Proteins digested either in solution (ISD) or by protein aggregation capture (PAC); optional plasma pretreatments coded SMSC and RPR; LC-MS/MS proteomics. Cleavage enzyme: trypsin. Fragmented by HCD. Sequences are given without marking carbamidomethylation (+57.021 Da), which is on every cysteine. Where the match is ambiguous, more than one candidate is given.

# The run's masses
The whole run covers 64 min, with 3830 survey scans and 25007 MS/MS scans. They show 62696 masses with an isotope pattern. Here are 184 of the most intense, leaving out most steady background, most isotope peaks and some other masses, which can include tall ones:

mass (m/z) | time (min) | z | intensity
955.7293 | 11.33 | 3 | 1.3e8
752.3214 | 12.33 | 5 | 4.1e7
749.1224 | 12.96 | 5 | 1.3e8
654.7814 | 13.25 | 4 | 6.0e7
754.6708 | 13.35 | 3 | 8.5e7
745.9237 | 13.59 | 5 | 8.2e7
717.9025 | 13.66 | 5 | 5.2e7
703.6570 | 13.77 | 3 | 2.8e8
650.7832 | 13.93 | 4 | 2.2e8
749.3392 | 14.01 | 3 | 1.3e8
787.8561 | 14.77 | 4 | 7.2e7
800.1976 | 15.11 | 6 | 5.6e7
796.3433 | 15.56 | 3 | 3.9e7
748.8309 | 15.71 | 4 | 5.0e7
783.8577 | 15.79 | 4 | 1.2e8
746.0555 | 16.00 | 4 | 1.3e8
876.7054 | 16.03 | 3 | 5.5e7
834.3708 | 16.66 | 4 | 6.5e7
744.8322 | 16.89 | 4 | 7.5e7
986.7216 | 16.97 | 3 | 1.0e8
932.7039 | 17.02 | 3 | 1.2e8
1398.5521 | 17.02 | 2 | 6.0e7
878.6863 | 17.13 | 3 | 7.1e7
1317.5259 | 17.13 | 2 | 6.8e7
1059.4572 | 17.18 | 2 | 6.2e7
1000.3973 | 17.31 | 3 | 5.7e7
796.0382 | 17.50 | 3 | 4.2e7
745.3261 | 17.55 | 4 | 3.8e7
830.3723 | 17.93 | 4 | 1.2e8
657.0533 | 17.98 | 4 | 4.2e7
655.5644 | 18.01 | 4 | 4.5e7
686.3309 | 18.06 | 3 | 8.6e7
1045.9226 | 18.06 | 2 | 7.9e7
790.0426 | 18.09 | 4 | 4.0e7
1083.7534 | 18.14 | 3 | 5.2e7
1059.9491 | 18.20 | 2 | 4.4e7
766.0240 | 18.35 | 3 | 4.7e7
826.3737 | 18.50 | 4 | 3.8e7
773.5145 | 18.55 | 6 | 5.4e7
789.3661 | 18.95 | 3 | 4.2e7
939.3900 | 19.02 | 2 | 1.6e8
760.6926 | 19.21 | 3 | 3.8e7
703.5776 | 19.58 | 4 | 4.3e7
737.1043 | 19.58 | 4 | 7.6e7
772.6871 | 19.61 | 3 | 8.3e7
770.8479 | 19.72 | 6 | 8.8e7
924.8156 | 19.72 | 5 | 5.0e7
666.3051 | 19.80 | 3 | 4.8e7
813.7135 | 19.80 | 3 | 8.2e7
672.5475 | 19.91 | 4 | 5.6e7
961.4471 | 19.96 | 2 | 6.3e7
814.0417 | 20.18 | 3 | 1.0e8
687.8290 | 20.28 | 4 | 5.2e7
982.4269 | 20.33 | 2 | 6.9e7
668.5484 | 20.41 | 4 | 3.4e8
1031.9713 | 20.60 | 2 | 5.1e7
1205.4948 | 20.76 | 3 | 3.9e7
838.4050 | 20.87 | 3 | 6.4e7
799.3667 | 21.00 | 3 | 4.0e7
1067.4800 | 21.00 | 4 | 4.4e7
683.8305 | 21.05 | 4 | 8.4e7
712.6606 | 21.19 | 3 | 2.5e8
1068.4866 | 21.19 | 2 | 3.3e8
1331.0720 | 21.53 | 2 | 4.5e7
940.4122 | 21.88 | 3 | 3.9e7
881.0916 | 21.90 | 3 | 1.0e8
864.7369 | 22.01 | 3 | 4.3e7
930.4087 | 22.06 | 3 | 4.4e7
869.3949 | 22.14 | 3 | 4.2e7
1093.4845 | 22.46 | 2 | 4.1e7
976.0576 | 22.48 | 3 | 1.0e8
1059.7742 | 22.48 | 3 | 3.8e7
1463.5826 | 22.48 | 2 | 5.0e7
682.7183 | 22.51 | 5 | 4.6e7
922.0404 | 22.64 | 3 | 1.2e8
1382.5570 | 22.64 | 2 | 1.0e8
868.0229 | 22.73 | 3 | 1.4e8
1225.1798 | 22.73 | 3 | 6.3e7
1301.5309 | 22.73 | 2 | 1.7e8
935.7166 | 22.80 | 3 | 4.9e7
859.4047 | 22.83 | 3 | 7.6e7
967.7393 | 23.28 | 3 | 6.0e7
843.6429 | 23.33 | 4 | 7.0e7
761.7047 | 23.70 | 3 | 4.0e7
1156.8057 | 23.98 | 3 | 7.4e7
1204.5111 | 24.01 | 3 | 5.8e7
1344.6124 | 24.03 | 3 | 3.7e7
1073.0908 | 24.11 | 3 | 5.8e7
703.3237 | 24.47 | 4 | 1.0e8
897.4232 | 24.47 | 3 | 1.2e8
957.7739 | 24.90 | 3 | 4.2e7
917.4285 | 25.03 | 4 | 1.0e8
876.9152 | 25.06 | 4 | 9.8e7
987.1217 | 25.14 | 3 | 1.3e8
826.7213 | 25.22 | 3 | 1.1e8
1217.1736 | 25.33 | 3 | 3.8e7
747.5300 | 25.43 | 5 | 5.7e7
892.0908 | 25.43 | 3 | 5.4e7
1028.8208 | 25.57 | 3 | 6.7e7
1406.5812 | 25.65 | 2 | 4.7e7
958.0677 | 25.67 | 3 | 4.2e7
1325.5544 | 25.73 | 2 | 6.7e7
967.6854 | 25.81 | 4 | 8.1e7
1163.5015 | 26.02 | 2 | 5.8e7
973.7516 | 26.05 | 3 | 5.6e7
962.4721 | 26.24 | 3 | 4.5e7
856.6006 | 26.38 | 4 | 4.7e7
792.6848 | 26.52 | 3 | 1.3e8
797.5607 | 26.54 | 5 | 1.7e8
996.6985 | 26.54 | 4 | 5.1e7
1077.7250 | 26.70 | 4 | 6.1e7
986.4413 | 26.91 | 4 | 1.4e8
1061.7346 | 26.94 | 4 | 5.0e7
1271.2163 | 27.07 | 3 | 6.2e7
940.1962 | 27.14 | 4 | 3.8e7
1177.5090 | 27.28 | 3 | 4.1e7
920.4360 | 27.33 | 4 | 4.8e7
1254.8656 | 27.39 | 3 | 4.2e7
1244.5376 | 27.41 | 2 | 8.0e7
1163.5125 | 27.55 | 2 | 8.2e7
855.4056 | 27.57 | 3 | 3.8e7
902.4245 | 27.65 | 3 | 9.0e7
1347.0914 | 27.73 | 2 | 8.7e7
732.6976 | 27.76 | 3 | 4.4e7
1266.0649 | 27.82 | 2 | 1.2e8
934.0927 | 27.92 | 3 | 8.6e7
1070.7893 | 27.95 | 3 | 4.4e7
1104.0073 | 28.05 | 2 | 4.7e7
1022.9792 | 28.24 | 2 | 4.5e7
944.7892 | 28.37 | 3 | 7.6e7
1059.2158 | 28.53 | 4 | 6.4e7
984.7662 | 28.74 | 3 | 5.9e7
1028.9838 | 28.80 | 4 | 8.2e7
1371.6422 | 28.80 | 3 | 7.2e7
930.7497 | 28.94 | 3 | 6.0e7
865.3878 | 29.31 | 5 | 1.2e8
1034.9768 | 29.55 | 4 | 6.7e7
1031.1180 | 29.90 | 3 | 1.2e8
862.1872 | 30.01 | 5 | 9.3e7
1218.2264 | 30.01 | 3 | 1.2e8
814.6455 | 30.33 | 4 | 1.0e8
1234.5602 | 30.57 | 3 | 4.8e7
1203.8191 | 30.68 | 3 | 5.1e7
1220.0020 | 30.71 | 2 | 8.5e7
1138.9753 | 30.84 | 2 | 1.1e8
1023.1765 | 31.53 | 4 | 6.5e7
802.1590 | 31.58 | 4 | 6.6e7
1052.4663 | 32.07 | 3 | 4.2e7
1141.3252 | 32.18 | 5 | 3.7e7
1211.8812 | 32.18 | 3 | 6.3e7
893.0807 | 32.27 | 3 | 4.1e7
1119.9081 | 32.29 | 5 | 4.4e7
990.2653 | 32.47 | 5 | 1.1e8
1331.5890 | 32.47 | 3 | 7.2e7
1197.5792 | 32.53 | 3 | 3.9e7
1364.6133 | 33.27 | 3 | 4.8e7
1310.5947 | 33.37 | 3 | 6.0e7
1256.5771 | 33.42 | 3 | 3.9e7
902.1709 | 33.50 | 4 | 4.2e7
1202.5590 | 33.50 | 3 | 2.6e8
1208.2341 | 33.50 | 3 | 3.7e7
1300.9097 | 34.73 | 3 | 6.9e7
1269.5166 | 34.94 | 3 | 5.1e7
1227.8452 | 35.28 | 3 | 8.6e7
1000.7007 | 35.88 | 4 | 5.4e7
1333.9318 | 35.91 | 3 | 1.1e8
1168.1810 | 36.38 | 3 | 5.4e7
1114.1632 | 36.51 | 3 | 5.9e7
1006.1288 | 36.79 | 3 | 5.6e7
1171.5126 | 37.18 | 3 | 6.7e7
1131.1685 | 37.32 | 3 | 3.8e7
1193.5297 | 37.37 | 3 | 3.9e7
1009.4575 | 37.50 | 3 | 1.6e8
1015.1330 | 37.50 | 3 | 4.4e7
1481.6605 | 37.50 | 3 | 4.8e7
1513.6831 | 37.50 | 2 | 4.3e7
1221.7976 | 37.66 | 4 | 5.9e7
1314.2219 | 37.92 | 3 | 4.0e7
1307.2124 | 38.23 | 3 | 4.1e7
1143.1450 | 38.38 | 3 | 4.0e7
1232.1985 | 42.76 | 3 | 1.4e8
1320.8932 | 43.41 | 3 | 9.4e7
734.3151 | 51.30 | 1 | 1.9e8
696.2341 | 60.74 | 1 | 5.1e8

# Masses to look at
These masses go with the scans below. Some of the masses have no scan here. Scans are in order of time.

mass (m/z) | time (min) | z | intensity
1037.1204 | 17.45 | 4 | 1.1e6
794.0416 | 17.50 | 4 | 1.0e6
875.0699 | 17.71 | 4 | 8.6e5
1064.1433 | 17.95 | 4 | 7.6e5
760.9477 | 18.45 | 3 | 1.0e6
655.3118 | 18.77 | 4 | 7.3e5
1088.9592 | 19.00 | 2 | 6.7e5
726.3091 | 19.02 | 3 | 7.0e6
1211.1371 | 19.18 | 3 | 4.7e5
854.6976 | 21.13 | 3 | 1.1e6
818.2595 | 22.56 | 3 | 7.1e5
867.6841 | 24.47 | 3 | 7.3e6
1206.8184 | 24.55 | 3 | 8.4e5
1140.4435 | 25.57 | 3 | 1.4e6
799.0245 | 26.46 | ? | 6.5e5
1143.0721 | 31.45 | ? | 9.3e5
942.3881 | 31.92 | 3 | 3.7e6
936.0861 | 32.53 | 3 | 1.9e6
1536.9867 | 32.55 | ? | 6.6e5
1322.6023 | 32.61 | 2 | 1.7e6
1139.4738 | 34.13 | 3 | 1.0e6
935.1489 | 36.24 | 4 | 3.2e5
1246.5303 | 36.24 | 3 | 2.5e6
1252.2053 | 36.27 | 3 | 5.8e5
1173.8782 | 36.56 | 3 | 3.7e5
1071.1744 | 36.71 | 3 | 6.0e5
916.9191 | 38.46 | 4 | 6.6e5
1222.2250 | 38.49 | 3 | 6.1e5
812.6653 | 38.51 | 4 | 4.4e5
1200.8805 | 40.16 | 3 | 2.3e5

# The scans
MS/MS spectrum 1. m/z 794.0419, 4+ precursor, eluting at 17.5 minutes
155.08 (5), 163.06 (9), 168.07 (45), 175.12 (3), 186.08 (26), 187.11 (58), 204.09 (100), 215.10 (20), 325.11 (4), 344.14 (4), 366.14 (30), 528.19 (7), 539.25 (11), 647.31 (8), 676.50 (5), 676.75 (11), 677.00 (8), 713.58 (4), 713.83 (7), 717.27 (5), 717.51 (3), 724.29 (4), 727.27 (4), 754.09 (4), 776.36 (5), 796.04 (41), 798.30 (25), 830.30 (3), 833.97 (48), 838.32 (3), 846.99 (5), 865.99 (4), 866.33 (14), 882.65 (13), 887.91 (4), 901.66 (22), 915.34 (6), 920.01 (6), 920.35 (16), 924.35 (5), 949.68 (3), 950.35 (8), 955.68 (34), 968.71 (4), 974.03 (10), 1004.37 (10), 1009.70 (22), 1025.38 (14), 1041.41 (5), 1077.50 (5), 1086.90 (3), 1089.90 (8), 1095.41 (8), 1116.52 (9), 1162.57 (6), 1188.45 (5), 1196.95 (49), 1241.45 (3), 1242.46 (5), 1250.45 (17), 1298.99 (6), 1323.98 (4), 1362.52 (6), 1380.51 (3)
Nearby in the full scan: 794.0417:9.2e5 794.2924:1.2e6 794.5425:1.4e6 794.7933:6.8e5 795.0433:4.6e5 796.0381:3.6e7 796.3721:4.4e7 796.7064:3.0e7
Peptide matches:
1) DVECGEGHFCHDN[Glycan:HexNAc2Hex3]QTCCR (prob. 90%)
Interpreted peaks: {"HexNAc-2H2O": 168.07, "y1+": 175.12, "HexNAc-H2O": 186.08, "a2+": 187.11, "HexNAc": 204.09, "b2+": 215.10, "b3+": 344.14, "HexHexNAc": 366.14, "Hex2HexNAc": 528.19, "y5+": 724.29, "y6+": 838.32, "Y3+++": 950.35, "Y4+++": 1004.37, "Y1++": 1242.46, "y9+": 1250.45}

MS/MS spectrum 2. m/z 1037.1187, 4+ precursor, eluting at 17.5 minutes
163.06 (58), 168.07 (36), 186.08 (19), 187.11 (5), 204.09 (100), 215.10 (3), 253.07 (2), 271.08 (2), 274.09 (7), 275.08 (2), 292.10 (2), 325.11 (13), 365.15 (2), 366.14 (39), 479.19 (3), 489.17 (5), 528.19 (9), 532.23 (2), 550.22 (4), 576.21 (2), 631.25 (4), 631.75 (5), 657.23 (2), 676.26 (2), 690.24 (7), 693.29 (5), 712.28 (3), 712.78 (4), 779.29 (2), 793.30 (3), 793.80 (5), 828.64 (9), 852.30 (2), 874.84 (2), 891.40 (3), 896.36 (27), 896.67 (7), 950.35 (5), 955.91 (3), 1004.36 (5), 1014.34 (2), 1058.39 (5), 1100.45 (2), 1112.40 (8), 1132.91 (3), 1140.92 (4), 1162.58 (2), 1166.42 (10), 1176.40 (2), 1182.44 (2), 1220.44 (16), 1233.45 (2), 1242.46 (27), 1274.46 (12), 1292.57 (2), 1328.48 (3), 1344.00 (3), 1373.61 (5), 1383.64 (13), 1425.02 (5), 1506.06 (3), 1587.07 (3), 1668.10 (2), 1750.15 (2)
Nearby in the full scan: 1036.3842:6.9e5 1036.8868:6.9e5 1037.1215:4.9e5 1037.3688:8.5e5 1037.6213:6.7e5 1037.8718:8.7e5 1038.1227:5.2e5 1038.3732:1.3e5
Peptide matches:
1) DVECGEGHFCHDNQTCCR, glycosylated (about 1865 Da of glycan, composition uncertain) (prob. 90%)
Interpreted peaks: {"HexNAc-2H2O": 168.07, "HexNAc-H2O": 186.08, "a2+": 187.11, "HexNAc": 204.09, "b2+": 215.10, "HexHexNAc": 366.14, "Hex2HexNAc": 528.19, "b6+": 690.24, "b13++": 779.29, "Y1+++": 828.64, "y13-NH3++": 852.30, "Y3+++": 950.35, "Y4+++": 1004.36, "Y5+++": 1058.39, "Y0++": 1140.92, "Y1++": 1242.46, "b11+": 1328.48, "Y2++": 1344.00, "Y3++": 1425.02, "Y4++": 1506.06, "Y5++": 1587.07}

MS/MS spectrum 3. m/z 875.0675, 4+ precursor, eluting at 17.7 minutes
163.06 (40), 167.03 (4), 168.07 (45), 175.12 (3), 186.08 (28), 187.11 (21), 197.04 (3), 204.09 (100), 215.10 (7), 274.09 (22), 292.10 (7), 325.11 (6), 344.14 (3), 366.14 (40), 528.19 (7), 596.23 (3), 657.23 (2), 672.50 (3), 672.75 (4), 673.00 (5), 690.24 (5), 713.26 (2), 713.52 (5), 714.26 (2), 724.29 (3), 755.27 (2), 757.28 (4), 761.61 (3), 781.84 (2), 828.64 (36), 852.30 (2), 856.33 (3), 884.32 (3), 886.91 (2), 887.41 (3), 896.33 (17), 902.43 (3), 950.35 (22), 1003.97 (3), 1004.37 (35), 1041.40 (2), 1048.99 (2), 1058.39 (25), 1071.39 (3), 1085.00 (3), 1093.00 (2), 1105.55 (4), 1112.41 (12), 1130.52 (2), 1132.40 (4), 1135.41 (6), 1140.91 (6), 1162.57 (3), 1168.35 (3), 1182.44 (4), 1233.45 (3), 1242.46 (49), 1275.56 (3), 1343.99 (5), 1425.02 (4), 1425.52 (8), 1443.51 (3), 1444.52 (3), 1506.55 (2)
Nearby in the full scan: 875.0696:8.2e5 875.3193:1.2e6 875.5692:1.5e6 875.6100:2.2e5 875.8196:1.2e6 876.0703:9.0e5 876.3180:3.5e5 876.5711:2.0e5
Peptide matches:
1) DVECGEGHFCHDNQTCCR plus an N-glycan near 1216 Da; its composition is open (prob. 90%)
Interpreted peaks: {"HexNAc-2H2O": 168.07, "y1+": 175.12, "HexNAc-H2O": 186.08, "a2+": 187.11, "HexNAc": 204.09, "b2+": 215.10, "b3+": 344.14, "HexHexNAc": 366.14, "Hex2HexNAc": 528.19, "y4+": 596.23, "Y2++++": 672.50, "Y2++++ iso1": 672.75, "Y2++++ iso2": 673.00, "b6+": 690.24, "y5+": 724.29, "Y1+++": 828.64, "a8+": 856.33, "b8+": 884.32, "Y2+++": 896.33, "Y3+++": 950.35, "Y4+++": 1004.37, "Y5+++": 1058.39, "Y0++": 1140.91, "Y1++": 1242.46, "Y2++": 1343.99, "Y3++": 1425.02, "Y3++ iso1": 1425.52, "b12+": 1443.51, "b12+ iso1": 1444.52}

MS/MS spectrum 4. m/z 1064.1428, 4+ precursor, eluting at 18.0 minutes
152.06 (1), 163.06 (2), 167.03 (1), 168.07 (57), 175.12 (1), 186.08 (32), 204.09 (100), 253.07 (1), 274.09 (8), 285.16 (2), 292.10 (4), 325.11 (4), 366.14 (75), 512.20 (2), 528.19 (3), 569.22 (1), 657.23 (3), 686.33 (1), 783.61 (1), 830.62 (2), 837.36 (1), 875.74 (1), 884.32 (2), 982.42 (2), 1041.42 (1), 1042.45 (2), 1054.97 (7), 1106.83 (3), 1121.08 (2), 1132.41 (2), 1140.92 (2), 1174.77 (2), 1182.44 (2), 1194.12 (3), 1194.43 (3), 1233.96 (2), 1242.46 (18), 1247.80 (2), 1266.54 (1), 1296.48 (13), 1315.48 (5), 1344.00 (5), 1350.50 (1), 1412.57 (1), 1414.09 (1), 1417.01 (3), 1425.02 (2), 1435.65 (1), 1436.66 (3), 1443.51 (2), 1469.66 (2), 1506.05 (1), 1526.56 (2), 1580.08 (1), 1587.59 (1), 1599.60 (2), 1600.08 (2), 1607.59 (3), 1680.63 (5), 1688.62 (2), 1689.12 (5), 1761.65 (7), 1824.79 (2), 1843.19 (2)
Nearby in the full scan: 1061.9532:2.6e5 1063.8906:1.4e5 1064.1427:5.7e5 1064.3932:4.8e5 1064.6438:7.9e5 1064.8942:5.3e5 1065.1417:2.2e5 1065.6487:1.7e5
Peptide matches: no reliable match

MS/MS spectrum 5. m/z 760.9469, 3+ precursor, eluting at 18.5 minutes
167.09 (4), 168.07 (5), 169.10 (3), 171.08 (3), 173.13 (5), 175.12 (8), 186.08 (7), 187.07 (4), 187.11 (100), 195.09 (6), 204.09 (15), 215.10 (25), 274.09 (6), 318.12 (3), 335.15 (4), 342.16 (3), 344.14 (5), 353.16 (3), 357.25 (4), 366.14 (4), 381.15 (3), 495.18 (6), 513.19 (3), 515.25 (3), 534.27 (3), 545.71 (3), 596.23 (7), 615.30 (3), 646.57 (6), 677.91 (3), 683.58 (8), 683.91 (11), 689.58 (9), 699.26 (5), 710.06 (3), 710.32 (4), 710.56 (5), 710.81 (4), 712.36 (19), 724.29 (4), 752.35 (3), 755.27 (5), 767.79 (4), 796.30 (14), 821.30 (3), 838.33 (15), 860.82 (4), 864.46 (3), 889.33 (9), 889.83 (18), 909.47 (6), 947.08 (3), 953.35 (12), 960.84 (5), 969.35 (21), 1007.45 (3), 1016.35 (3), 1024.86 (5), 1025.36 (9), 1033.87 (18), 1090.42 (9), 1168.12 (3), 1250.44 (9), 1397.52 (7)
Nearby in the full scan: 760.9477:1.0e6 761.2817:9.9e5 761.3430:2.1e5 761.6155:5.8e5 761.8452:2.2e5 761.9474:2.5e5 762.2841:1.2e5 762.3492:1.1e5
Peptide matches:
1) DVECGEGHFCHDNQTCCR (prob. 99%)
Interpreted peaks: {"internal GH-CO": 167.09, "y1+": 175.12, "internal GE": 187.07, "a2+": 187.11, "internal GH": 195.09, "b2+": 215.10, "y2-NH3+": 318.12, "y2+": 335.15, "internal GHF": 342.16, "b3+": 344.14, "internal GEGH": 381.15, "y3+": 495.18, "y8++": 545.71, "y4+": 596.23, "y15+++": 646.57, "y16+++": 689.58, "y10++": 699.26, "y5+": 724.29, "p-NH3+++": 755.27, "y11++": 767.79, "y12++": 796.30, "y6-NH3+": 821.30, "y6+": 838.33, "y13++": 860.82, "y14++": 889.33, "y14++ iso1": 889.83, "y7+": 953.35, "y15-NH3++": 960.84, "y15++": 969.35, "y16-H2O++": 1024.86, "y16-NH3++": 1025.36, "y16++": 1033.87, "y8+": 1090.42, "y9+": 1250.44, "y10+": 1397.52}

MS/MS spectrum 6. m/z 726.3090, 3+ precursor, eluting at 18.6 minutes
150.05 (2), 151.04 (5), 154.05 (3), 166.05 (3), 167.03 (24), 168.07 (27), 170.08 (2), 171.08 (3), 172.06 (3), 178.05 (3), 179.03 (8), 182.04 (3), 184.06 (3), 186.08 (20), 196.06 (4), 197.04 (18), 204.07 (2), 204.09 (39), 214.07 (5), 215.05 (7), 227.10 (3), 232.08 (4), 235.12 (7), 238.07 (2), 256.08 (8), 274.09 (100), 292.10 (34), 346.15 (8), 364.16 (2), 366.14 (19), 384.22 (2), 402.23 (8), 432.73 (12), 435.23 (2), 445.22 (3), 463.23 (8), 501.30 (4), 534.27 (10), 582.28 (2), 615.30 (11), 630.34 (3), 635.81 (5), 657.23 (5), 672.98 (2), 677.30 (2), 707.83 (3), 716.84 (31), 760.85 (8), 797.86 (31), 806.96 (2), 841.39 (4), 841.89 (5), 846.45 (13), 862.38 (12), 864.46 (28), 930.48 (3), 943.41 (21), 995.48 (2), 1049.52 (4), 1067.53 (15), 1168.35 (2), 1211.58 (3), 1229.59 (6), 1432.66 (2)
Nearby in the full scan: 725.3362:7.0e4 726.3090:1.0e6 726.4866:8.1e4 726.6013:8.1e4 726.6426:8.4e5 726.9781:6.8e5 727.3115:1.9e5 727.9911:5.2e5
Peptide matches:
1) HPEVPS[Glycan:O-HexNAc2Hex2NeuAc2]AK (prob. 90%)
Interpreted peaks: {"HexNAc-2H2O": 168.07, "HexNAc-H2O": 186.08, "HexNAc": 204.09, "internal PE": 227.10, "b2+": 235.12, "NeuAc-H2O": 274.09, "NeuAc": 292.10, "b3-H2O+": 346.15, "b3+": 364.16, "HexHexNAc": 366.14, "y4-H2O+": 384.22, "y4+": 402.23, "Y0++": 432.73, "a4+": 435.23, "b4-H2O+": 445.22, "b4+": 463.23, "y5+": 501.30, "Y1++": 534.27, "y6+": 630.34, "HexHexNAcNeuAc": 657.23, "Y0+": 864.46, "Y1+": 1067.53}

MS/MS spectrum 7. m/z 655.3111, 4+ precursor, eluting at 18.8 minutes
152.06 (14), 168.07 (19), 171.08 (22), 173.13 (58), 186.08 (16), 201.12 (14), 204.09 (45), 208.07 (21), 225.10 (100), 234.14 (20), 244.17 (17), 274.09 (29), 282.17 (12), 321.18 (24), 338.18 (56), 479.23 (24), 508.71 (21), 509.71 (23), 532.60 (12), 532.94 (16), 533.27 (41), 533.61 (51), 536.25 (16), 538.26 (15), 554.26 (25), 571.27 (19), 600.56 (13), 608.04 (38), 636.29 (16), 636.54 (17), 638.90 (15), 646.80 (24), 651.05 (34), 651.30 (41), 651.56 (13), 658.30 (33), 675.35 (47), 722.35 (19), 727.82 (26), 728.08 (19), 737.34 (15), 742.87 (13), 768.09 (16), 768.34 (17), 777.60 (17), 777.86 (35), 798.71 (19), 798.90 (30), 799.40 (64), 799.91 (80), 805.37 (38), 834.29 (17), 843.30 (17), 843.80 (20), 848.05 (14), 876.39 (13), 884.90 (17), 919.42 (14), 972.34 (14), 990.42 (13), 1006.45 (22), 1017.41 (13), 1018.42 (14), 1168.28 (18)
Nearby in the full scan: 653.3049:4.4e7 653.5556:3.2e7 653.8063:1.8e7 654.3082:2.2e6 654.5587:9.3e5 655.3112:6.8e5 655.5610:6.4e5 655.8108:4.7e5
Peptide matches:
1) SHLSEPAKPAHSQNQSNFSSYSSK (prob. 99%)
Interpreted peaks: {"b2+": 225.10, "y2+": 234.14, "y3+": 321.18, "b3+": 338.18, "b5-H2O+": 536.25, "b15+++": 538.26, "b5+": 554.26, "y5+": 571.27, "p-NH3++++": 651.05, "b6+": 651.30, "y6+": 658.30, "b7+": 722.35, "b14++": 742.87, "y22+++": 798.71, "y7+": 805.37, "y16-NH3++": 876.39, "y16++": 884.90, "y8+": 919.42, "y9+": 1006.45}

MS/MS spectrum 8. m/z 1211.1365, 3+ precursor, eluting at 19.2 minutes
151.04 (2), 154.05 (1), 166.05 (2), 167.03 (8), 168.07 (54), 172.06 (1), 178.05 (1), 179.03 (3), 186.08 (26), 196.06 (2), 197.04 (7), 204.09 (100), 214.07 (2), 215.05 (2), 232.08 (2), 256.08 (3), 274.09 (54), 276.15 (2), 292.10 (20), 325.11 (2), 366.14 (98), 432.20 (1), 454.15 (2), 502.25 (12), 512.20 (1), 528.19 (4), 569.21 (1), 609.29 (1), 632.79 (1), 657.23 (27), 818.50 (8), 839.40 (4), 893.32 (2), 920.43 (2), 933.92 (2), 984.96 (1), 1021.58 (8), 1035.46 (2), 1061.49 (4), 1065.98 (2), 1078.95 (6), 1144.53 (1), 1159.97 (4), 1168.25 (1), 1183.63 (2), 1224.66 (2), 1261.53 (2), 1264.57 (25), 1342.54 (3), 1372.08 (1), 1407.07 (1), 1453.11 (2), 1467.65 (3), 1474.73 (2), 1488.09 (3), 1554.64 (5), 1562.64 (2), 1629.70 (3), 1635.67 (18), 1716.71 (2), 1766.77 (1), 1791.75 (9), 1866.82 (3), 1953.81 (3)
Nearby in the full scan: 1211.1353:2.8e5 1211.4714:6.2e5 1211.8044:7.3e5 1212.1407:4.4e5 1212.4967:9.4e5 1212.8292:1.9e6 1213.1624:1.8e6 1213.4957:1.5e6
Peptide matches:
1) VNCSVPEEK plus an N-glycan near 2570 Da; its composition is open (prob. 90%)
Interpreted peaks: {"HexNAc-2H2O": 168.07, "HexNAc-H2O": 186.08, "HexNAc": 204.09, "NeuAc-H2O": 274.09, "y2+": 276.15, "NeuAc": 292.10, "HexHexNAc": 366.14, "y4+": 502.25, "Hex2HexNAc": 528.19, "Y1++": 632.79, "HexHexNAcNeuAc": 657.23, "Y0+": 1061.49, "Y1+": 1264.57, "Y2+": 1467.65, "Y3+": 1629.70, "Y4+": 1791.75, "Y5+": 1953.81}

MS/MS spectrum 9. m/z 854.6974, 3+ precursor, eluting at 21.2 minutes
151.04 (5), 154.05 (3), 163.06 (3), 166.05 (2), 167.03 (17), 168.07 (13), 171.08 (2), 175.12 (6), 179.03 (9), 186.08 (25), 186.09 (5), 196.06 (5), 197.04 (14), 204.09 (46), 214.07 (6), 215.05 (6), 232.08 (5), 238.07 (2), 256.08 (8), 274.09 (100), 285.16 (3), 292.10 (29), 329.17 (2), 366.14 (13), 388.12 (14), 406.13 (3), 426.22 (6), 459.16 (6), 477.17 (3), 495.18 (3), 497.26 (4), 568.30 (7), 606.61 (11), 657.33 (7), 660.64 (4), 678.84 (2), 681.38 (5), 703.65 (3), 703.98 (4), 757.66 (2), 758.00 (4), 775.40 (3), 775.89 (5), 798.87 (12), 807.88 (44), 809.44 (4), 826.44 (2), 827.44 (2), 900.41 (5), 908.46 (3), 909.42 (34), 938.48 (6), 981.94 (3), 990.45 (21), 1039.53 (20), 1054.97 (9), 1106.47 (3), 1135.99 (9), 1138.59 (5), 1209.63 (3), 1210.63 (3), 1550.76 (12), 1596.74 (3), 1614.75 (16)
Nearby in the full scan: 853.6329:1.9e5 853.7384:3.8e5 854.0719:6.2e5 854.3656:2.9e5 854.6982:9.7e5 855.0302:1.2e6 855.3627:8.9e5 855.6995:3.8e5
Peptide matches:
1) EEM[Oxidation]AVT[Glycan:O-HexNAc1Hex1NeuAc2]EQLAAGGHR (prob. 90%)
Interpreted peaks: {"HexNAc-2H2O": 168.07, "y1+": 175.12, "HexNAc-H2O": 186.08, "internal AGG": 186.09, "HexNAc": 204.09, "NeuAc-H2O": 274.09, "NeuAc": 292.10, "HexHexNAc": 366.14, "b3-H2O+": 388.12, "b3+": 406.13, "y4+": 426.22, "b4-H2O+": 459.16, "b4+": 477.17, "y5+": 497.26, "y6+": 568.30, "Y1+++": 606.61, "y13++": 678.84, "y7+": 681.38, "Y0++": 807.88, "y8+": 809.44, "Y1++": 909.42, "y9+": 938.48, "y10+": 1039.53, "y11+": 1138.59, "y12+": 1209.63, "y12+ iso1": 1210.63, "Y0+": 1614.75}

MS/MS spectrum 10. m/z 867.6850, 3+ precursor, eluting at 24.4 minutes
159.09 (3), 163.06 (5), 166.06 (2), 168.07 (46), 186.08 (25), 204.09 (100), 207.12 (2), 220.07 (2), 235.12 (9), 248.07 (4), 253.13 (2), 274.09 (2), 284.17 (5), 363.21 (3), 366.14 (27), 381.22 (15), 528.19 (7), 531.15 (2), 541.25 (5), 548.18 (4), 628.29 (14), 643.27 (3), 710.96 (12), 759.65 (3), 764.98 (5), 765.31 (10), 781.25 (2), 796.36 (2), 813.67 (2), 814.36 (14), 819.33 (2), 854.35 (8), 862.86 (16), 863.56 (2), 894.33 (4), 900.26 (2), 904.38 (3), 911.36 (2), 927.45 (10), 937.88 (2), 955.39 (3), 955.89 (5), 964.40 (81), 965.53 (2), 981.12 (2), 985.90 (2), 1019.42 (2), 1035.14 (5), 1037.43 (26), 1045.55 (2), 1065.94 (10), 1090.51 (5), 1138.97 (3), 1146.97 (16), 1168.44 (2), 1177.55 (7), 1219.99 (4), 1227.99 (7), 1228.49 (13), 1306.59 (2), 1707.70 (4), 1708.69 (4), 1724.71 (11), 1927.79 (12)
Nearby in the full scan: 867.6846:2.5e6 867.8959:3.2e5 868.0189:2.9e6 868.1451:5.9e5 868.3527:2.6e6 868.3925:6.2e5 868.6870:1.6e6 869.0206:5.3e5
Peptide matches:
1) CSGN[Glycan:HexNAc2Hex2Fuc1]ESYLWSCPHK (prob. 90%)
Interpreted peaks: {"Imm-W": 159.09, "HexNAc-2H2O": 168.07, "HexNAc-H2O": 186.08, "HexNAc": 204.09, "internal PH-CO": 207.12, "a2+": 220.07, "internal PH": 235.12, "b2+": 248.07, "y2+": 284.17, "y3-H2O+": 363.21, "HexHexNAc": 366.14, "y3+": 381.22, "Hex2HexNAc": 528.19, "b5-NH3+": 531.15, "y4+": 541.25, "b5+": 548.18, "y5+": 628.29, "Y1+++": 643.27, "Y2+++": 710.96, "Y2+Fuc+++": 759.65, "Y3+++": 764.98, "Y3+++ iso1": 765.31, "b7-NH3+": 781.25, "y6-H2O+": 796.36, "y6+": 814.36, "Y0++": 862.86, "b8-NH3+": 894.33, "b8+": 911.36, "y7+": 927.45, "Y1++": 964.40, "Y1+Fuc++": 1037.43, "Y2++": 1065.94, "y8+": 1090.51, "Y2+Fuc++": 1138.97, "Y3++": 1146.97, "y9+": 1177.55, "Y4++": 1227.99, "Y4++ iso1": 1228.49, "y10+": 1306.59, "Y0+": 1724.71, "Y1+": 1927.79}

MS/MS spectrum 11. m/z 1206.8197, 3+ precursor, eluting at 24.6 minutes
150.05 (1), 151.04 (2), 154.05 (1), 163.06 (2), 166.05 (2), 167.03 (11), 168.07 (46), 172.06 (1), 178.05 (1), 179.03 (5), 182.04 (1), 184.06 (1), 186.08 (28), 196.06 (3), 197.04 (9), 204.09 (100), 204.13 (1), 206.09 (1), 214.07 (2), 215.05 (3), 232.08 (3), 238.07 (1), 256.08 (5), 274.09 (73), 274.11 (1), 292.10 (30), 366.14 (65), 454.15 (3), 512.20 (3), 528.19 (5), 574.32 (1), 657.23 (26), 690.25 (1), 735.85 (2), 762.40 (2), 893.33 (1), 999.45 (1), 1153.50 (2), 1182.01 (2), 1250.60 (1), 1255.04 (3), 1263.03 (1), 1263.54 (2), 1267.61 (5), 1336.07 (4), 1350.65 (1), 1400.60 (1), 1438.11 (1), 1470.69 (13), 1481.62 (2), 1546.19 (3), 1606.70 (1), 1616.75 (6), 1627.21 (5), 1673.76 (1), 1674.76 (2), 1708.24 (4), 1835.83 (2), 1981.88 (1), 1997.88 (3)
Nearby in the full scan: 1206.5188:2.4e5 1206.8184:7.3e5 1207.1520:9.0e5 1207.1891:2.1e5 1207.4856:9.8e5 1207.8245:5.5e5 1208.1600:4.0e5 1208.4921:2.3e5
Peptide matches:
1) LDN[Glycan:HexNAc4Hex5Fuc1NeuAc2]YSTQELGK (prob. 90%)
Interpreted peaks: {"HexNAc-2H2O": 168.07, "HexNAc-H2O": 186.08, "HexNAc": 204.09, "y2+": 204.13, "NeuAc-H2O": 274.09, "NeuAc": 292.10, "HexHexNAc": 366.14, "HexHexNAcFuc": 512.20, "Hex2HexNAc": 528.19, "y5+": 574.32, "HexHexNAcNeuAc": 657.23, "Y1++": 735.85, "y7+": 762.40, "Y4++": 999.45, "Y0+": 1267.61, "Y1+": 1470.69, "Y1+Fuc+": 1616.75, "Y2+": 1673.76, "Y2+ iso1": 1674.76, "Y3+": 1835.83, "Y4+": 1997.88}

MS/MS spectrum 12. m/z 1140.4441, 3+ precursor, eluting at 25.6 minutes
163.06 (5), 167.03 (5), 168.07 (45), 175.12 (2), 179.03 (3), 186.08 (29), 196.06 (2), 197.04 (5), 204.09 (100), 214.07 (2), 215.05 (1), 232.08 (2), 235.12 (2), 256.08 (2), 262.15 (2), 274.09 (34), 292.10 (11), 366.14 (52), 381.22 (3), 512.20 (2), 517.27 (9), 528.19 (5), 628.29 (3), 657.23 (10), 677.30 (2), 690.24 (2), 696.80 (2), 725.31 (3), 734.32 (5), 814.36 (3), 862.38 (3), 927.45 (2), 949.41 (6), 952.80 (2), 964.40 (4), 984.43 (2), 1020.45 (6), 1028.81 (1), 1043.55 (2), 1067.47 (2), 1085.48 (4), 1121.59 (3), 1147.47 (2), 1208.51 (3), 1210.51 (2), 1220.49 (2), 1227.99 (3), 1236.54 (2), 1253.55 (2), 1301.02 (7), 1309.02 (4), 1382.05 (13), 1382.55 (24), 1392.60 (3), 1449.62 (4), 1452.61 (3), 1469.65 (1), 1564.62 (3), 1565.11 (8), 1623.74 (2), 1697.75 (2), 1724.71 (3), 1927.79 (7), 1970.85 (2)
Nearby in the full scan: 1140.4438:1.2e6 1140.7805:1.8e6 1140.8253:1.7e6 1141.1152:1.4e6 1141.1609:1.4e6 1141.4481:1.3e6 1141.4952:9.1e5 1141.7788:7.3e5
Peptide matches:
1) CSGN[Glycan:HexNAc3Hex4Fuc1NeuAc1]ESYLWSCPHK (prob. 90%)
Interpreted peaks: {"HexNAc-2H2O": 168.07, "HexNAc-H2O": 186.08, "HexNAc": 204.09, "internal PH": 235.12, "NeuAc-H2O": 274.09, "NeuAc": 292.10, "HexHexNAc": 366.14, "y3+": 381.22, "HexHexNAcFuc": 512.20, "Hex2HexNAc": 528.19, "y5+": 628.29, "HexHexNAcNeuAc": 657.23, "y6+": 814.36, "y7+": 927.45, "Y1++": 964.40, "Y4++": 1227.99, "Y5++": 1309.02, "Y0+": 1724.71, "Y1+": 1927.79}

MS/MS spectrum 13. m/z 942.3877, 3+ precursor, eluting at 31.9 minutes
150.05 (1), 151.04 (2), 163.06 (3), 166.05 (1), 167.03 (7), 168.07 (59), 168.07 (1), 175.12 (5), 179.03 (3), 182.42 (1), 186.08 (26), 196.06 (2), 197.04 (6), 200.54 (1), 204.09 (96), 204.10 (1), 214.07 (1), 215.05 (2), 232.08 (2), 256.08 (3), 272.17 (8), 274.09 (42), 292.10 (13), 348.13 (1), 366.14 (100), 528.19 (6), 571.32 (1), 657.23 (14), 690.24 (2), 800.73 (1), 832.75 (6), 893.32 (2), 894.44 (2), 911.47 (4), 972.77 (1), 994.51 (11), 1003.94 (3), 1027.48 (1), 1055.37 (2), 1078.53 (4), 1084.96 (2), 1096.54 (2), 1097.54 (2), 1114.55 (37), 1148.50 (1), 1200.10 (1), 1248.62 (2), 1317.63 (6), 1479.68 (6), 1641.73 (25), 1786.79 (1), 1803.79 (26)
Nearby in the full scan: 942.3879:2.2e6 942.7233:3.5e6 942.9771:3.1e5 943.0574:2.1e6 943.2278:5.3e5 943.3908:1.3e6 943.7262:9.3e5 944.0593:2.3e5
Peptide matches: none found

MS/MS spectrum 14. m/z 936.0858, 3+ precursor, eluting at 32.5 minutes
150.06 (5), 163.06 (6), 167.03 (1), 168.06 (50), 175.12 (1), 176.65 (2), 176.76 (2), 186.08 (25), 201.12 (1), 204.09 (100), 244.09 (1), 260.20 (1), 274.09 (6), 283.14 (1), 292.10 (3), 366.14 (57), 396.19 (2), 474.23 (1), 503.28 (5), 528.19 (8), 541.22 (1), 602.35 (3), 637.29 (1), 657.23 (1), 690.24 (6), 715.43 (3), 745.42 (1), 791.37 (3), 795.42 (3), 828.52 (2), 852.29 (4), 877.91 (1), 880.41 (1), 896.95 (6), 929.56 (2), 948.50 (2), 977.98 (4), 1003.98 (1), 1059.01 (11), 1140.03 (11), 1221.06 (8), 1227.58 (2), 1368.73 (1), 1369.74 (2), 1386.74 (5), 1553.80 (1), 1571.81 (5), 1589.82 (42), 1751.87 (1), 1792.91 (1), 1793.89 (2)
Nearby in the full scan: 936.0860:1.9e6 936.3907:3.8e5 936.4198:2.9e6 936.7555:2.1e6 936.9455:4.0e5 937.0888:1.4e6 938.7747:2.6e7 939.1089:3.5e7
Peptide matches:
1) EVNDTLLVNELK plus an N-glycan near 1419 Da; its composition is open (prob. 90%)
Interpreted peaks: {"HexNAc-2H2O": 168.06, "HexNAc-H2O": 186.08, "a2+": 201.12, "HexNAc": 204.09, "internal NE": 244.09, "y2+": 260.20, "HexHexNAc": 366.14, "y4+": 503.28, "Hex2HexNAc": 528.19, "b5-H2O+": 541.22, "y5+": 602.35, "y6+": 715.43, "Y1++": 795.42, "y7+": 828.52, "Y2++": 896.95, "y8+": 929.56, "Y3++": 977.98, "Y4++": 1059.01, "Y5++": 1140.03, "Y0+": 1386.74, "Y1+": 1589.82, "Y2+": 1792.91}

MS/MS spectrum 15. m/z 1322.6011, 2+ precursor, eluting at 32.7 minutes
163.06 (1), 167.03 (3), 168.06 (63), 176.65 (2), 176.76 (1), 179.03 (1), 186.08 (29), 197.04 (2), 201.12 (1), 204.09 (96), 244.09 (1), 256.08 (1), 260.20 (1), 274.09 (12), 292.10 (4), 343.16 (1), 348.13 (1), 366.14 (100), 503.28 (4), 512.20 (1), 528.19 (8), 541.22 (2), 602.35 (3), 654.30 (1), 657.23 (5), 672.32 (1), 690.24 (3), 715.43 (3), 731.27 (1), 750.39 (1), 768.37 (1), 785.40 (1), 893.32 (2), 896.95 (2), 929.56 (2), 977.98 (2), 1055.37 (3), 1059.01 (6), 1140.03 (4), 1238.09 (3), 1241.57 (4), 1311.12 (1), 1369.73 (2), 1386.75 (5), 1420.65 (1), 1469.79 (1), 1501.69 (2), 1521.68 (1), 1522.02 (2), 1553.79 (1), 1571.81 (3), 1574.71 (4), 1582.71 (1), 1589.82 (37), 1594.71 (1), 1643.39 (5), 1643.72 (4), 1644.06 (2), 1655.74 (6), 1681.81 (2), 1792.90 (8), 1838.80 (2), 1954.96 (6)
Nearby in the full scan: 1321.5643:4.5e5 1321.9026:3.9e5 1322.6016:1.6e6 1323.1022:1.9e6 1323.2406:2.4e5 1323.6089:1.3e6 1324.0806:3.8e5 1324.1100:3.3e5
Peptide matches:
1) EVNDTLLVNELK plus an N-glycan near 1257 Da; its composition is open (prob. 90%)
Interpreted peaks: {"HexNAc-2H2O": 168.06, "HexNAc-H2O": 186.08, "a2+": 201.12, "HexNAc": 204.09, "internal NE": 244.09, "y2+": 260.20, "b3+": 343.16, "HexHexNAc": 366.14, "y4+": 503.28, "Hex2HexNAc": 528.19, "b5-H2O+": 541.22, "y5+": 602.35, "b6-H2O+": 654.30, "b6+": 672.32, "y6+": 715.43, "b7-NH3+": 768.37, "b7+": 785.40, "Y2++": 896.95, "y8+": 929.56, "Y3++": 977.98, "Y4++": 1059.01, "Y5++": 1140.03, "Y0+": 1386.75, "Y1+": 1589.82, "Y2+": 1792.90, "Y3+": 1954.96}

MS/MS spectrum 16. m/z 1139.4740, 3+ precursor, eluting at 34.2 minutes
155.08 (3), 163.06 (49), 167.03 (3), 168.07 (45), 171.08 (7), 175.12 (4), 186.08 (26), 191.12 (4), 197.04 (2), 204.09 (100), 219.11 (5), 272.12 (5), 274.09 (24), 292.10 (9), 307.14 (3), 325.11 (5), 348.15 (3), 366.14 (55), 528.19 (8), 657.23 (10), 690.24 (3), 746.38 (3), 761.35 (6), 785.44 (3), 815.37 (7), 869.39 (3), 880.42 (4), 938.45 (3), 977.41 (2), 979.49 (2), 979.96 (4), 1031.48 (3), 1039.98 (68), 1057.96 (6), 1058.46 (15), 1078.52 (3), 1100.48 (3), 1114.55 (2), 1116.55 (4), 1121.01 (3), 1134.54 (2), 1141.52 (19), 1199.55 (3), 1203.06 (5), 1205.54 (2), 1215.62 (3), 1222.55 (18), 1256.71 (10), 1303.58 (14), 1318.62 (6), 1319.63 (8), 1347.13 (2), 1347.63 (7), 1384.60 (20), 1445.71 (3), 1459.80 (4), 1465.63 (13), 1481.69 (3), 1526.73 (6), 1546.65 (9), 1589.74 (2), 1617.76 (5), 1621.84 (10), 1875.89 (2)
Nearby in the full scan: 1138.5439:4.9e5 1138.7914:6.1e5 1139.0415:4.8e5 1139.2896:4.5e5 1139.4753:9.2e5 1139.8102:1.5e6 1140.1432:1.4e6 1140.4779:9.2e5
Peptide matches:
1) FAEAACDVVHVMLNGSR plus an N-glycan near 1541 Da; its composition is open (prob. 90%)
Interpreted peaks: {"HexNAc-2H2O": 168.07, "y1+": 175.12, "HexNAc-H2O": 186.08, "a2+": 191.12, "HexNAc": 204.09, "b2+": 219.11, "internal AEA": 272.12, "b3+": 348.15, "HexHexNAc": 366.14, "Hex2HexNAc": 528.19, "Y2+++": 761.35, "Y3+++": 815.37, "Y4+++": 869.39, "Y1++": 1039.98, "b10+": 1100.48, "Y2++": 1141.52, "b11+": 1199.55, "Y3++": 1222.55, "Y4++": 1303.58, "Y5++": 1384.60, "Y0+": 1875.89}

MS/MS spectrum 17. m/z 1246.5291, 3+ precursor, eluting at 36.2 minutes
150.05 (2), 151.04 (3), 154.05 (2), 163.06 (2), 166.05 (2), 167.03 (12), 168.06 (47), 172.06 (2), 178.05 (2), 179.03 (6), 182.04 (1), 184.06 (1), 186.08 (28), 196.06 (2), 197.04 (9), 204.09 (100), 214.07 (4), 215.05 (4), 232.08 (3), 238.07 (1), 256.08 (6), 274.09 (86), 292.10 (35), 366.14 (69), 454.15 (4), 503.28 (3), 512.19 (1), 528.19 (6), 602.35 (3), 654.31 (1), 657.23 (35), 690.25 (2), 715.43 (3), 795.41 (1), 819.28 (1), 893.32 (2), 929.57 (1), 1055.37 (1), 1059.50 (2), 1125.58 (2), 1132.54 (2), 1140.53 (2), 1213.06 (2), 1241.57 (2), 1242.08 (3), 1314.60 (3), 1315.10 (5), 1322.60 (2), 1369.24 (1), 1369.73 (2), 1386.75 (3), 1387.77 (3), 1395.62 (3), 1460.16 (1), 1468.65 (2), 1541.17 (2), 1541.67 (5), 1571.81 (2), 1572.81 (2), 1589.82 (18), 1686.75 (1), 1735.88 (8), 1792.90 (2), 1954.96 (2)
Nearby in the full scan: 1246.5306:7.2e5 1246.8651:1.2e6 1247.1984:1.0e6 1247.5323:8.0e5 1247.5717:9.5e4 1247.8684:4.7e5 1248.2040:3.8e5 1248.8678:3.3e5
Peptide matches:
1) EVN[Glycan:HexNAc4Hex5Fuc1NeuAc2]DTLLVNELK (prob. 90%)
Interpreted peaks: {"HexNAc-2H2O": 168.06, "HexNAc-H2O": 186.08, "HexNAc": 204.09, "NeuAc-H2O": 274.09, "NeuAc": 292.10, "HexHexNAc": 366.14, "y4+": 503.28, "HexHexNAcFuc": 512.19, "Hex2HexNAc": 528.19, "y5+": 602.35, "b6-H2O+": 654.31, "HexHexNAcNeuAc": 657.23, "y6+": 715.43, "Y1++": 795.41, "y8+": 929.57, "Y0+": 1386.75, "Y1+": 1589.82, "Y1+Fuc+": 1735.88, "Y2+": 1792.90, "Y3+": 1954.96}

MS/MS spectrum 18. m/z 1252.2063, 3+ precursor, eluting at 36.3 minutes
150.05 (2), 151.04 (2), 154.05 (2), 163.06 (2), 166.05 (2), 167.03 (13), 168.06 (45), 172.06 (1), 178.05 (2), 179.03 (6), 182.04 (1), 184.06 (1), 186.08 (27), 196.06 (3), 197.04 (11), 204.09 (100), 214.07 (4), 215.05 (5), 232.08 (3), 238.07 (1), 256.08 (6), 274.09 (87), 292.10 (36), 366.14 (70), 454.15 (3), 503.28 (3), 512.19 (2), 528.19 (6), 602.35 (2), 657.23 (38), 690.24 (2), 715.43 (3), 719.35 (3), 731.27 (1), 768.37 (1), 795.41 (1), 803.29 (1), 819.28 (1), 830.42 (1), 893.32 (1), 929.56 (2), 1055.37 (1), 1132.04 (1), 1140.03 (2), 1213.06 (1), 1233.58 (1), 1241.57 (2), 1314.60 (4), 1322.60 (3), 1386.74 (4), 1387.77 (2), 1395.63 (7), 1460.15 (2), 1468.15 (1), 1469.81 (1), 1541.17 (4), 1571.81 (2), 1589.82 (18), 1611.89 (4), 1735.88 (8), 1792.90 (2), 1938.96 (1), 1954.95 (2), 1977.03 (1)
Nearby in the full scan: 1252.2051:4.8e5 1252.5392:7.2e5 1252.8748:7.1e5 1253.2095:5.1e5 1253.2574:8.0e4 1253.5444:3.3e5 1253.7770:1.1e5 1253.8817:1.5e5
Peptide matches:
1) EVNDTLLVNELK carrying about 2368 Da of N-glycan of unsettled composition (prob. 90%)
Interpreted peaks: {"HexNAc-2H2O": 168.06, "HexNAc-H2O": 186.08, "HexNAc": 204.09, "NeuAc-H2O": 274.09, "NeuAc": 292.10, "HexHexNAc": 366.14, "y4+": 503.28, "HexHexNAcFuc": 512.19, "Hex2HexNAc": 528.19, "y5+": 602.35, "HexHexNAcNeuAc": 657.23, "y6+": 715.43, "b7-NH3+": 768.37, "Y1++": 795.41, "y8+": 929.56, "Y5++": 1140.03, "Y0+": 1386.74, "Y1+": 1589.82, "Y1+Fuc+": 1735.88, "Y2+": 1792.90, "Y2+Fuc+": 1938.96, "Y3+": 1954.95}

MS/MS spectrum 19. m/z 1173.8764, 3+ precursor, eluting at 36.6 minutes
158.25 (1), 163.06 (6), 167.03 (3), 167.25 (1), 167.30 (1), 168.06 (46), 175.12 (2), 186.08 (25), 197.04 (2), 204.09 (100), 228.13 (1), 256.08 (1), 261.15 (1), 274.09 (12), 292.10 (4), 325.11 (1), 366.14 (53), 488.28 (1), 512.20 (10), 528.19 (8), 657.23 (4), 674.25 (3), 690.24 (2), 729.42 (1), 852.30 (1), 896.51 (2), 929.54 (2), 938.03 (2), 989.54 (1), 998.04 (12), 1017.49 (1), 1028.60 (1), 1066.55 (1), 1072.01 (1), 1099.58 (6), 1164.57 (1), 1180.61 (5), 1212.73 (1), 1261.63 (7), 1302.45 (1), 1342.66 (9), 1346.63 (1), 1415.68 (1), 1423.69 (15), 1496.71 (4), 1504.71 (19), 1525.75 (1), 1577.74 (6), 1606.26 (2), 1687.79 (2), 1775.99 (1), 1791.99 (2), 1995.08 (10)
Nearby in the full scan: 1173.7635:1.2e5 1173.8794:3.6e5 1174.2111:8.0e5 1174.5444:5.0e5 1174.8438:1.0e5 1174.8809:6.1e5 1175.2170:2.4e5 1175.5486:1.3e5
Peptide matches:
1) INNTHALVSLLQNLNK, glycosylated (about 1728 Da of glycan, composition uncertain) (prob. 90%)
Interpreted peaks: {"HexNAc-2H2O": 168.06, "HexNAc-H2O": 186.08, "HexNAc": 204.09, "b2+": 228.13, "y2+": 261.15, "HexHexNAc": 366.14, "y4+": 488.28, "HexHexNAcFuc": 512.20, "Hex2HexNAc": 528.19, "y6+": 729.42, "Y0++": 896.51, "y8+": 929.54, "Y1++": 998.04, "y9+": 1028.60, "Y2++": 1099.58, "Y3++": 1180.61, "y11+": 1212.73, "Y4++": 1261.63, "Y5++": 1342.66, "Y0+": 1791.99, "Y1+": 1995.08}

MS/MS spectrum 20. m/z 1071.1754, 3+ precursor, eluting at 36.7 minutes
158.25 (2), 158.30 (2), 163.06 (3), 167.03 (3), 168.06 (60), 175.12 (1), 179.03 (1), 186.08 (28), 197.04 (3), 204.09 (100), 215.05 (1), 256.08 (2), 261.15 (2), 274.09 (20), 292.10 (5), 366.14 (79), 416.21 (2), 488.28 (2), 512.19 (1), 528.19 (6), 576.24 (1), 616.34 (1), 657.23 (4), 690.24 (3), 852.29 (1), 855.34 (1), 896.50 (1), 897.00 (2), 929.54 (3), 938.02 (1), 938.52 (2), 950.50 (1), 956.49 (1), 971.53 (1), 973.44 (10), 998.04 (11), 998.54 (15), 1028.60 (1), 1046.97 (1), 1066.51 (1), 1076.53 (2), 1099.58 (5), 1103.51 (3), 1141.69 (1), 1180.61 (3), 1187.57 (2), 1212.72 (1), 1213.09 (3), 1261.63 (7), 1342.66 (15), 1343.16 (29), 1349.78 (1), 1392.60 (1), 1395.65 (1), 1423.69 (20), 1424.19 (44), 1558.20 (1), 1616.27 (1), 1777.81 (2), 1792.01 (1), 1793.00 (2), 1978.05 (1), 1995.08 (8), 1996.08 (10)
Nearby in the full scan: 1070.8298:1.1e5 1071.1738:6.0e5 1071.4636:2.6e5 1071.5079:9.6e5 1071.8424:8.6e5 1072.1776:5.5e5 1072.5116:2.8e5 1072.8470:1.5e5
Peptide matches:
1) INNTHALVSLLQNLNK with an N-glycan of about 1420 Da, composition not settled (prob. 90%)
Interpreted peaks: {"HexNAc-2H2O": 168.06, "HexNAc-H2O": 186.08, "HexNAc": 204.09, "y2+": 261.15, "HexHexNAc": 366.14, "y4+": 488.28, "Hex2HexNAc": 528.19, "y5+": 616.34, "Y0++": 896.50, "Y0++ iso1": 897.00, "y8+": 929.54, "b9+": 950.50, "Y1++": 998.04, "Y1++ iso1": 998.54, "y9+": 1028.60, "Y2++": 1099.58, "y10+": 1141.69, "Y3++": 1180.61, "y11+": 1212.72, "Y4++": 1261.63, "Y5++": 1342.66, "Y5++ iso1": 1343.16, "y12+": 1349.78, "Y0+": 1792.01, "Y0+ iso1": 1793.00, "Y1+": 1995.08, "Y1+ iso1": 1996.08}

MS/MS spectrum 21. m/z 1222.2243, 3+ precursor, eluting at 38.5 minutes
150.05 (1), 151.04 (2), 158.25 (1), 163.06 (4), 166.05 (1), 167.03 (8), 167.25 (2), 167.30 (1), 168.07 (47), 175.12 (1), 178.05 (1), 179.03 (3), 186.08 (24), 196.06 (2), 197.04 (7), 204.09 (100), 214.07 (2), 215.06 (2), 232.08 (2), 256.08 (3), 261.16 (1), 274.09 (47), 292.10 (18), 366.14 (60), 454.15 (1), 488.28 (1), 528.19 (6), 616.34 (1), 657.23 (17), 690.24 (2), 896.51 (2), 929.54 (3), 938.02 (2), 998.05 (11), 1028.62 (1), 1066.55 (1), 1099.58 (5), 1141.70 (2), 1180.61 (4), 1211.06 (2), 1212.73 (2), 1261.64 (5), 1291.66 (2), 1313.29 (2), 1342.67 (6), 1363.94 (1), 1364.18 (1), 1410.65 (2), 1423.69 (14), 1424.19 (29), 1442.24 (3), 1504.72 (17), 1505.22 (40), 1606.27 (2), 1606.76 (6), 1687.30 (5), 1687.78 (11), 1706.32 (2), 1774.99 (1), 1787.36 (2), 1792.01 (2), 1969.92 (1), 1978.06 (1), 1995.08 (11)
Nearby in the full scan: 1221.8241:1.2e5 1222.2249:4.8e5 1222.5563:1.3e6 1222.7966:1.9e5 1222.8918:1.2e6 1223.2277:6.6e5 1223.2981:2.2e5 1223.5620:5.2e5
Peptide matches:
1) IN[Glycan:HexNAc3Hex6NeuAc1]NTHALVSLLQNLNK (prob. 90%)
Interpreted peaks: {"HexNAc-2H2O": 168.07, "HexNAc-H2O": 186.08, "HexNAc": 204.09, "y2+": 261.16, "NeuAc-H2O": 274.09, "NeuAc": 292.10, "HexHexNAc": 366.14, "y4+": 488.28, "Hex2HexNAc": 528.19, "y5+": 616.34, "HexHexNAcNeuAc": 657.23, "Y0++": 896.51, "y8+": 929.54, "Y1++": 998.05, "y9+": 1028.62, "Y2++": 1099.58, "y10+": 1141.70, "Y3++": 1180.61, "y11+": 1212.73, "Y4++": 1261.64, "Y5++": 1342.67, "Y0+": 1792.01, "Y1+": 1995.08}

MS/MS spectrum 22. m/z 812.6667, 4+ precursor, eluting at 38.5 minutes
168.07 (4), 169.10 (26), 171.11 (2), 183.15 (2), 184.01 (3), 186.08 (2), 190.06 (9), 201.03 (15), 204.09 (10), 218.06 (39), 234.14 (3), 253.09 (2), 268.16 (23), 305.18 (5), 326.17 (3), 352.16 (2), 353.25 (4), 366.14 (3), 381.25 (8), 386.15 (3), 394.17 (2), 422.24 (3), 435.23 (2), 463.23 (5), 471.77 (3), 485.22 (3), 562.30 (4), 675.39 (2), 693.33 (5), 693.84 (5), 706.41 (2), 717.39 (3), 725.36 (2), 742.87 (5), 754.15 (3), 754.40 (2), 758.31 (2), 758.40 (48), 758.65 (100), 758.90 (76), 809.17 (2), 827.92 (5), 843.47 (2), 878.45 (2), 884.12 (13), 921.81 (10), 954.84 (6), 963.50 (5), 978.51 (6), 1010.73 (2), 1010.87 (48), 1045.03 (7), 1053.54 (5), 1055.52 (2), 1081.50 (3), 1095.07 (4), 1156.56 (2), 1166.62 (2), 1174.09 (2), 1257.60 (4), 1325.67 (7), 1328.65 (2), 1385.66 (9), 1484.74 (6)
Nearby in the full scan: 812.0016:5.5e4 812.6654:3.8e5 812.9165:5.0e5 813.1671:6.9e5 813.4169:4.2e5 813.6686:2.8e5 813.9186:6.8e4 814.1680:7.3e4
Peptide matches:
1) GCPAVLPIDHVYGTLGIVGATTTQRYSDASK (prob. 99%)
Interpreted peaks: {"a2+": 190.06, "b2+": 218.06, "y2+": 234.14, "internal PAV": 268.16, "y3+": 305.18, "internal PID": 326.17, "internal DHV": 352.16, "internal PAVL": 381.25, "b4+": 386.15, "internal PIDH": 463.23, "b5+": 485.22, "internal PIDHV": 562.30, "y13++": 693.33, "y13++ iso1": 693.84, "internal PIDHVY": 725.36, "y14++": 742.87, "y29++++": 758.40, "y29++++ iso1": 758.65, "y29++++ iso2": 758.90, "y16++": 827.92, "y25+++": 884.12, "y26+++": 921.81, "y27+++": 954.84, "y19++": 963.50, "y28+++": 978.51, "y29+++": 1010.87, "y20++": 1045.03, "y10+": 1156.56, "y11+": 1257.60, "y25++": 1325.67, "y12+": 1328.65, "y13+": 1385.66, "y14+": 1484.74}

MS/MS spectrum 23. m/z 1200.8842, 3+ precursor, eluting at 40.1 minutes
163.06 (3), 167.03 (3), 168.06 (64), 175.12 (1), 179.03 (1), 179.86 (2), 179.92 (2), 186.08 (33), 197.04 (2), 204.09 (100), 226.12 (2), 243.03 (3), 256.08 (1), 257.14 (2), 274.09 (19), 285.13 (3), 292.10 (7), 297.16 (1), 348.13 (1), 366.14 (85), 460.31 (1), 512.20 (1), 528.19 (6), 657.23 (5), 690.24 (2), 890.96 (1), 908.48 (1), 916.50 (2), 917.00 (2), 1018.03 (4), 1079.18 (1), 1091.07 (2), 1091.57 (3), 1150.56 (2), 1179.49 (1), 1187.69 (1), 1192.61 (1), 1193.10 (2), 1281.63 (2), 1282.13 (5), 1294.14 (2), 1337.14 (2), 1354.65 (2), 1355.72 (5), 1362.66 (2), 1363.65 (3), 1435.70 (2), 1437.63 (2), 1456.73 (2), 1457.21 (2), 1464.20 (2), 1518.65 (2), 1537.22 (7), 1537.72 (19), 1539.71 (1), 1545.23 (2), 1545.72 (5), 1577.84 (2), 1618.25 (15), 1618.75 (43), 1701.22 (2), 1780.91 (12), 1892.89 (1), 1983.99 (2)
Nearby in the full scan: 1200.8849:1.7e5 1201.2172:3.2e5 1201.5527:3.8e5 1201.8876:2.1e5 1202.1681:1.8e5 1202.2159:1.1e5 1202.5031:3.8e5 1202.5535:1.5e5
Peptide matches:
1) HFFNVSDELALVTIVK plus an N-glycan near 1769 Da; its composition is open (prob. 90%)
Interpreted peaks: {"HexNAc-2H2O": 168.06, "HexNAc-H2O": 186.08, "HexNAc": 204.09, "a2+": 257.14, "b2+": 285.13, "HexHexNAc": 366.14, "y4+": 460.31, "HexHexNAcFuc": 512.20, "Hex2HexNAc": 528.19, "Y0++": 916.50, "Y0++ iso1": 917.00, "Y1++": 1018.03, "Y1+Fuc++": 1091.07, "Y1+Fuc++ iso1": 1091.57, "y11+": 1187.69, "Y2+Fuc++": 1192.61, "Y2+Fuc++ iso1": 1193.10, "Y4++": 1281.63, "Y4++ iso1": 1282.13, "b12-H2O+": 1354.65, "Y5++": 1362.66, "b13-NH3+": 1456.73}

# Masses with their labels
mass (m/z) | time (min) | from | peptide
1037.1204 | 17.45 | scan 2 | DVECGEGHFCHDNQTCCR carrying about 1865 Da of N-glycan of unsettled composition
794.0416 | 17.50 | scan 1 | DVECGEGHFCHDN[Glycan:HexNAc2Hex3]QTCCR
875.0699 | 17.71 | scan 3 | DVECGEGHFCHDNQTCCR carrying about 1216 Da of N-glycan of unsettled composition
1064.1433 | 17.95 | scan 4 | no label
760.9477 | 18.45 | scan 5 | DVECGEGHFCHDNQTCCR
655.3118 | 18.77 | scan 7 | SHLSEPAKPAHSQNQSNFSSYSSK
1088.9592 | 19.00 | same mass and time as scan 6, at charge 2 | HPEVPS[Glycan:O-HexNAc2Hex2NeuAc2]AK
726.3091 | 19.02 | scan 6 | HPEVPS[Glycan:O-HexNAc2Hex2NeuAc2]AK
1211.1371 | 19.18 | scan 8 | VNCSVPEEK, glycosylated (about 2570 Da of glycan, composition uncertain)
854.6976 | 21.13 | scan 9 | EEM[Oxidation]AVT[Glycan:O-HexNAc1Hex1NeuAc2]EQLAAGGHR
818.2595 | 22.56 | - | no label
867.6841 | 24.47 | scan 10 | CSGN[Glycan:HexNAc2Hex2Fuc1]ESYLWSCPHK
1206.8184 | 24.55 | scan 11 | LDN[Glycan:HexNAc4Hex5Fuc1NeuAc2]YSTQELGK
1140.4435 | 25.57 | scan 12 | CSGN[Glycan:HexNAc3Hex4Fuc1NeuAc1]ESYLWSCPHK
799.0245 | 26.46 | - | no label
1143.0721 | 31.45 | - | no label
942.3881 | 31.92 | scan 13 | no label
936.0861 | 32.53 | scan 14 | EVNDTLLVNELK, glycosylated (about 1419 Da of glycan, composition uncertain)
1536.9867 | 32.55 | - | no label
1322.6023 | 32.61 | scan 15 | EVNDTLLVNELK, glycosylated (about 1257 Da of glycan, composition uncertain)
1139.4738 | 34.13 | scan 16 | FAEAACDVVHVMLNGSR plus an N-glycan near 1541 Da; its composition is open
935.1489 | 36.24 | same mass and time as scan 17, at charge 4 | EVN[Glycan:HexNAc4Hex5Fuc1NeuAc2]DTLLVNELK
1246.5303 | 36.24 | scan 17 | EVN[Glycan:HexNAc4Hex5Fuc1NeuAc2]DTLLVNELK
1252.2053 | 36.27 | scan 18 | EVNDTLLVNELK, glycosylated (about 2368 Da of glycan, composition uncertain)
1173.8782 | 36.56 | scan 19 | INNTHALVSLLQNLNK with an N-glycan of about 1728 Da, composition not settled
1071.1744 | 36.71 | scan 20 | INNTHALVSLLQNLNK plus an N-glycan near 1420 Da; its composition is open
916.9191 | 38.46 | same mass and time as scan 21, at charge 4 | IN[Glycan:HexNAc3Hex6NeuAc1]NTHALVSLLQNLNK
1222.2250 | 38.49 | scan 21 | IN[Glycan:HexNAc3Hex6NeuAc1]NTHALVSLLQNLNK
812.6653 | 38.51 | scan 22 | GCPAVLPIDHVYGTLGIVGATTTQRYSDASK
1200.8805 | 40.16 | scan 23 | HFFNVSDELALVTIVK plus an N-glycan near 1769 Da; its composition is open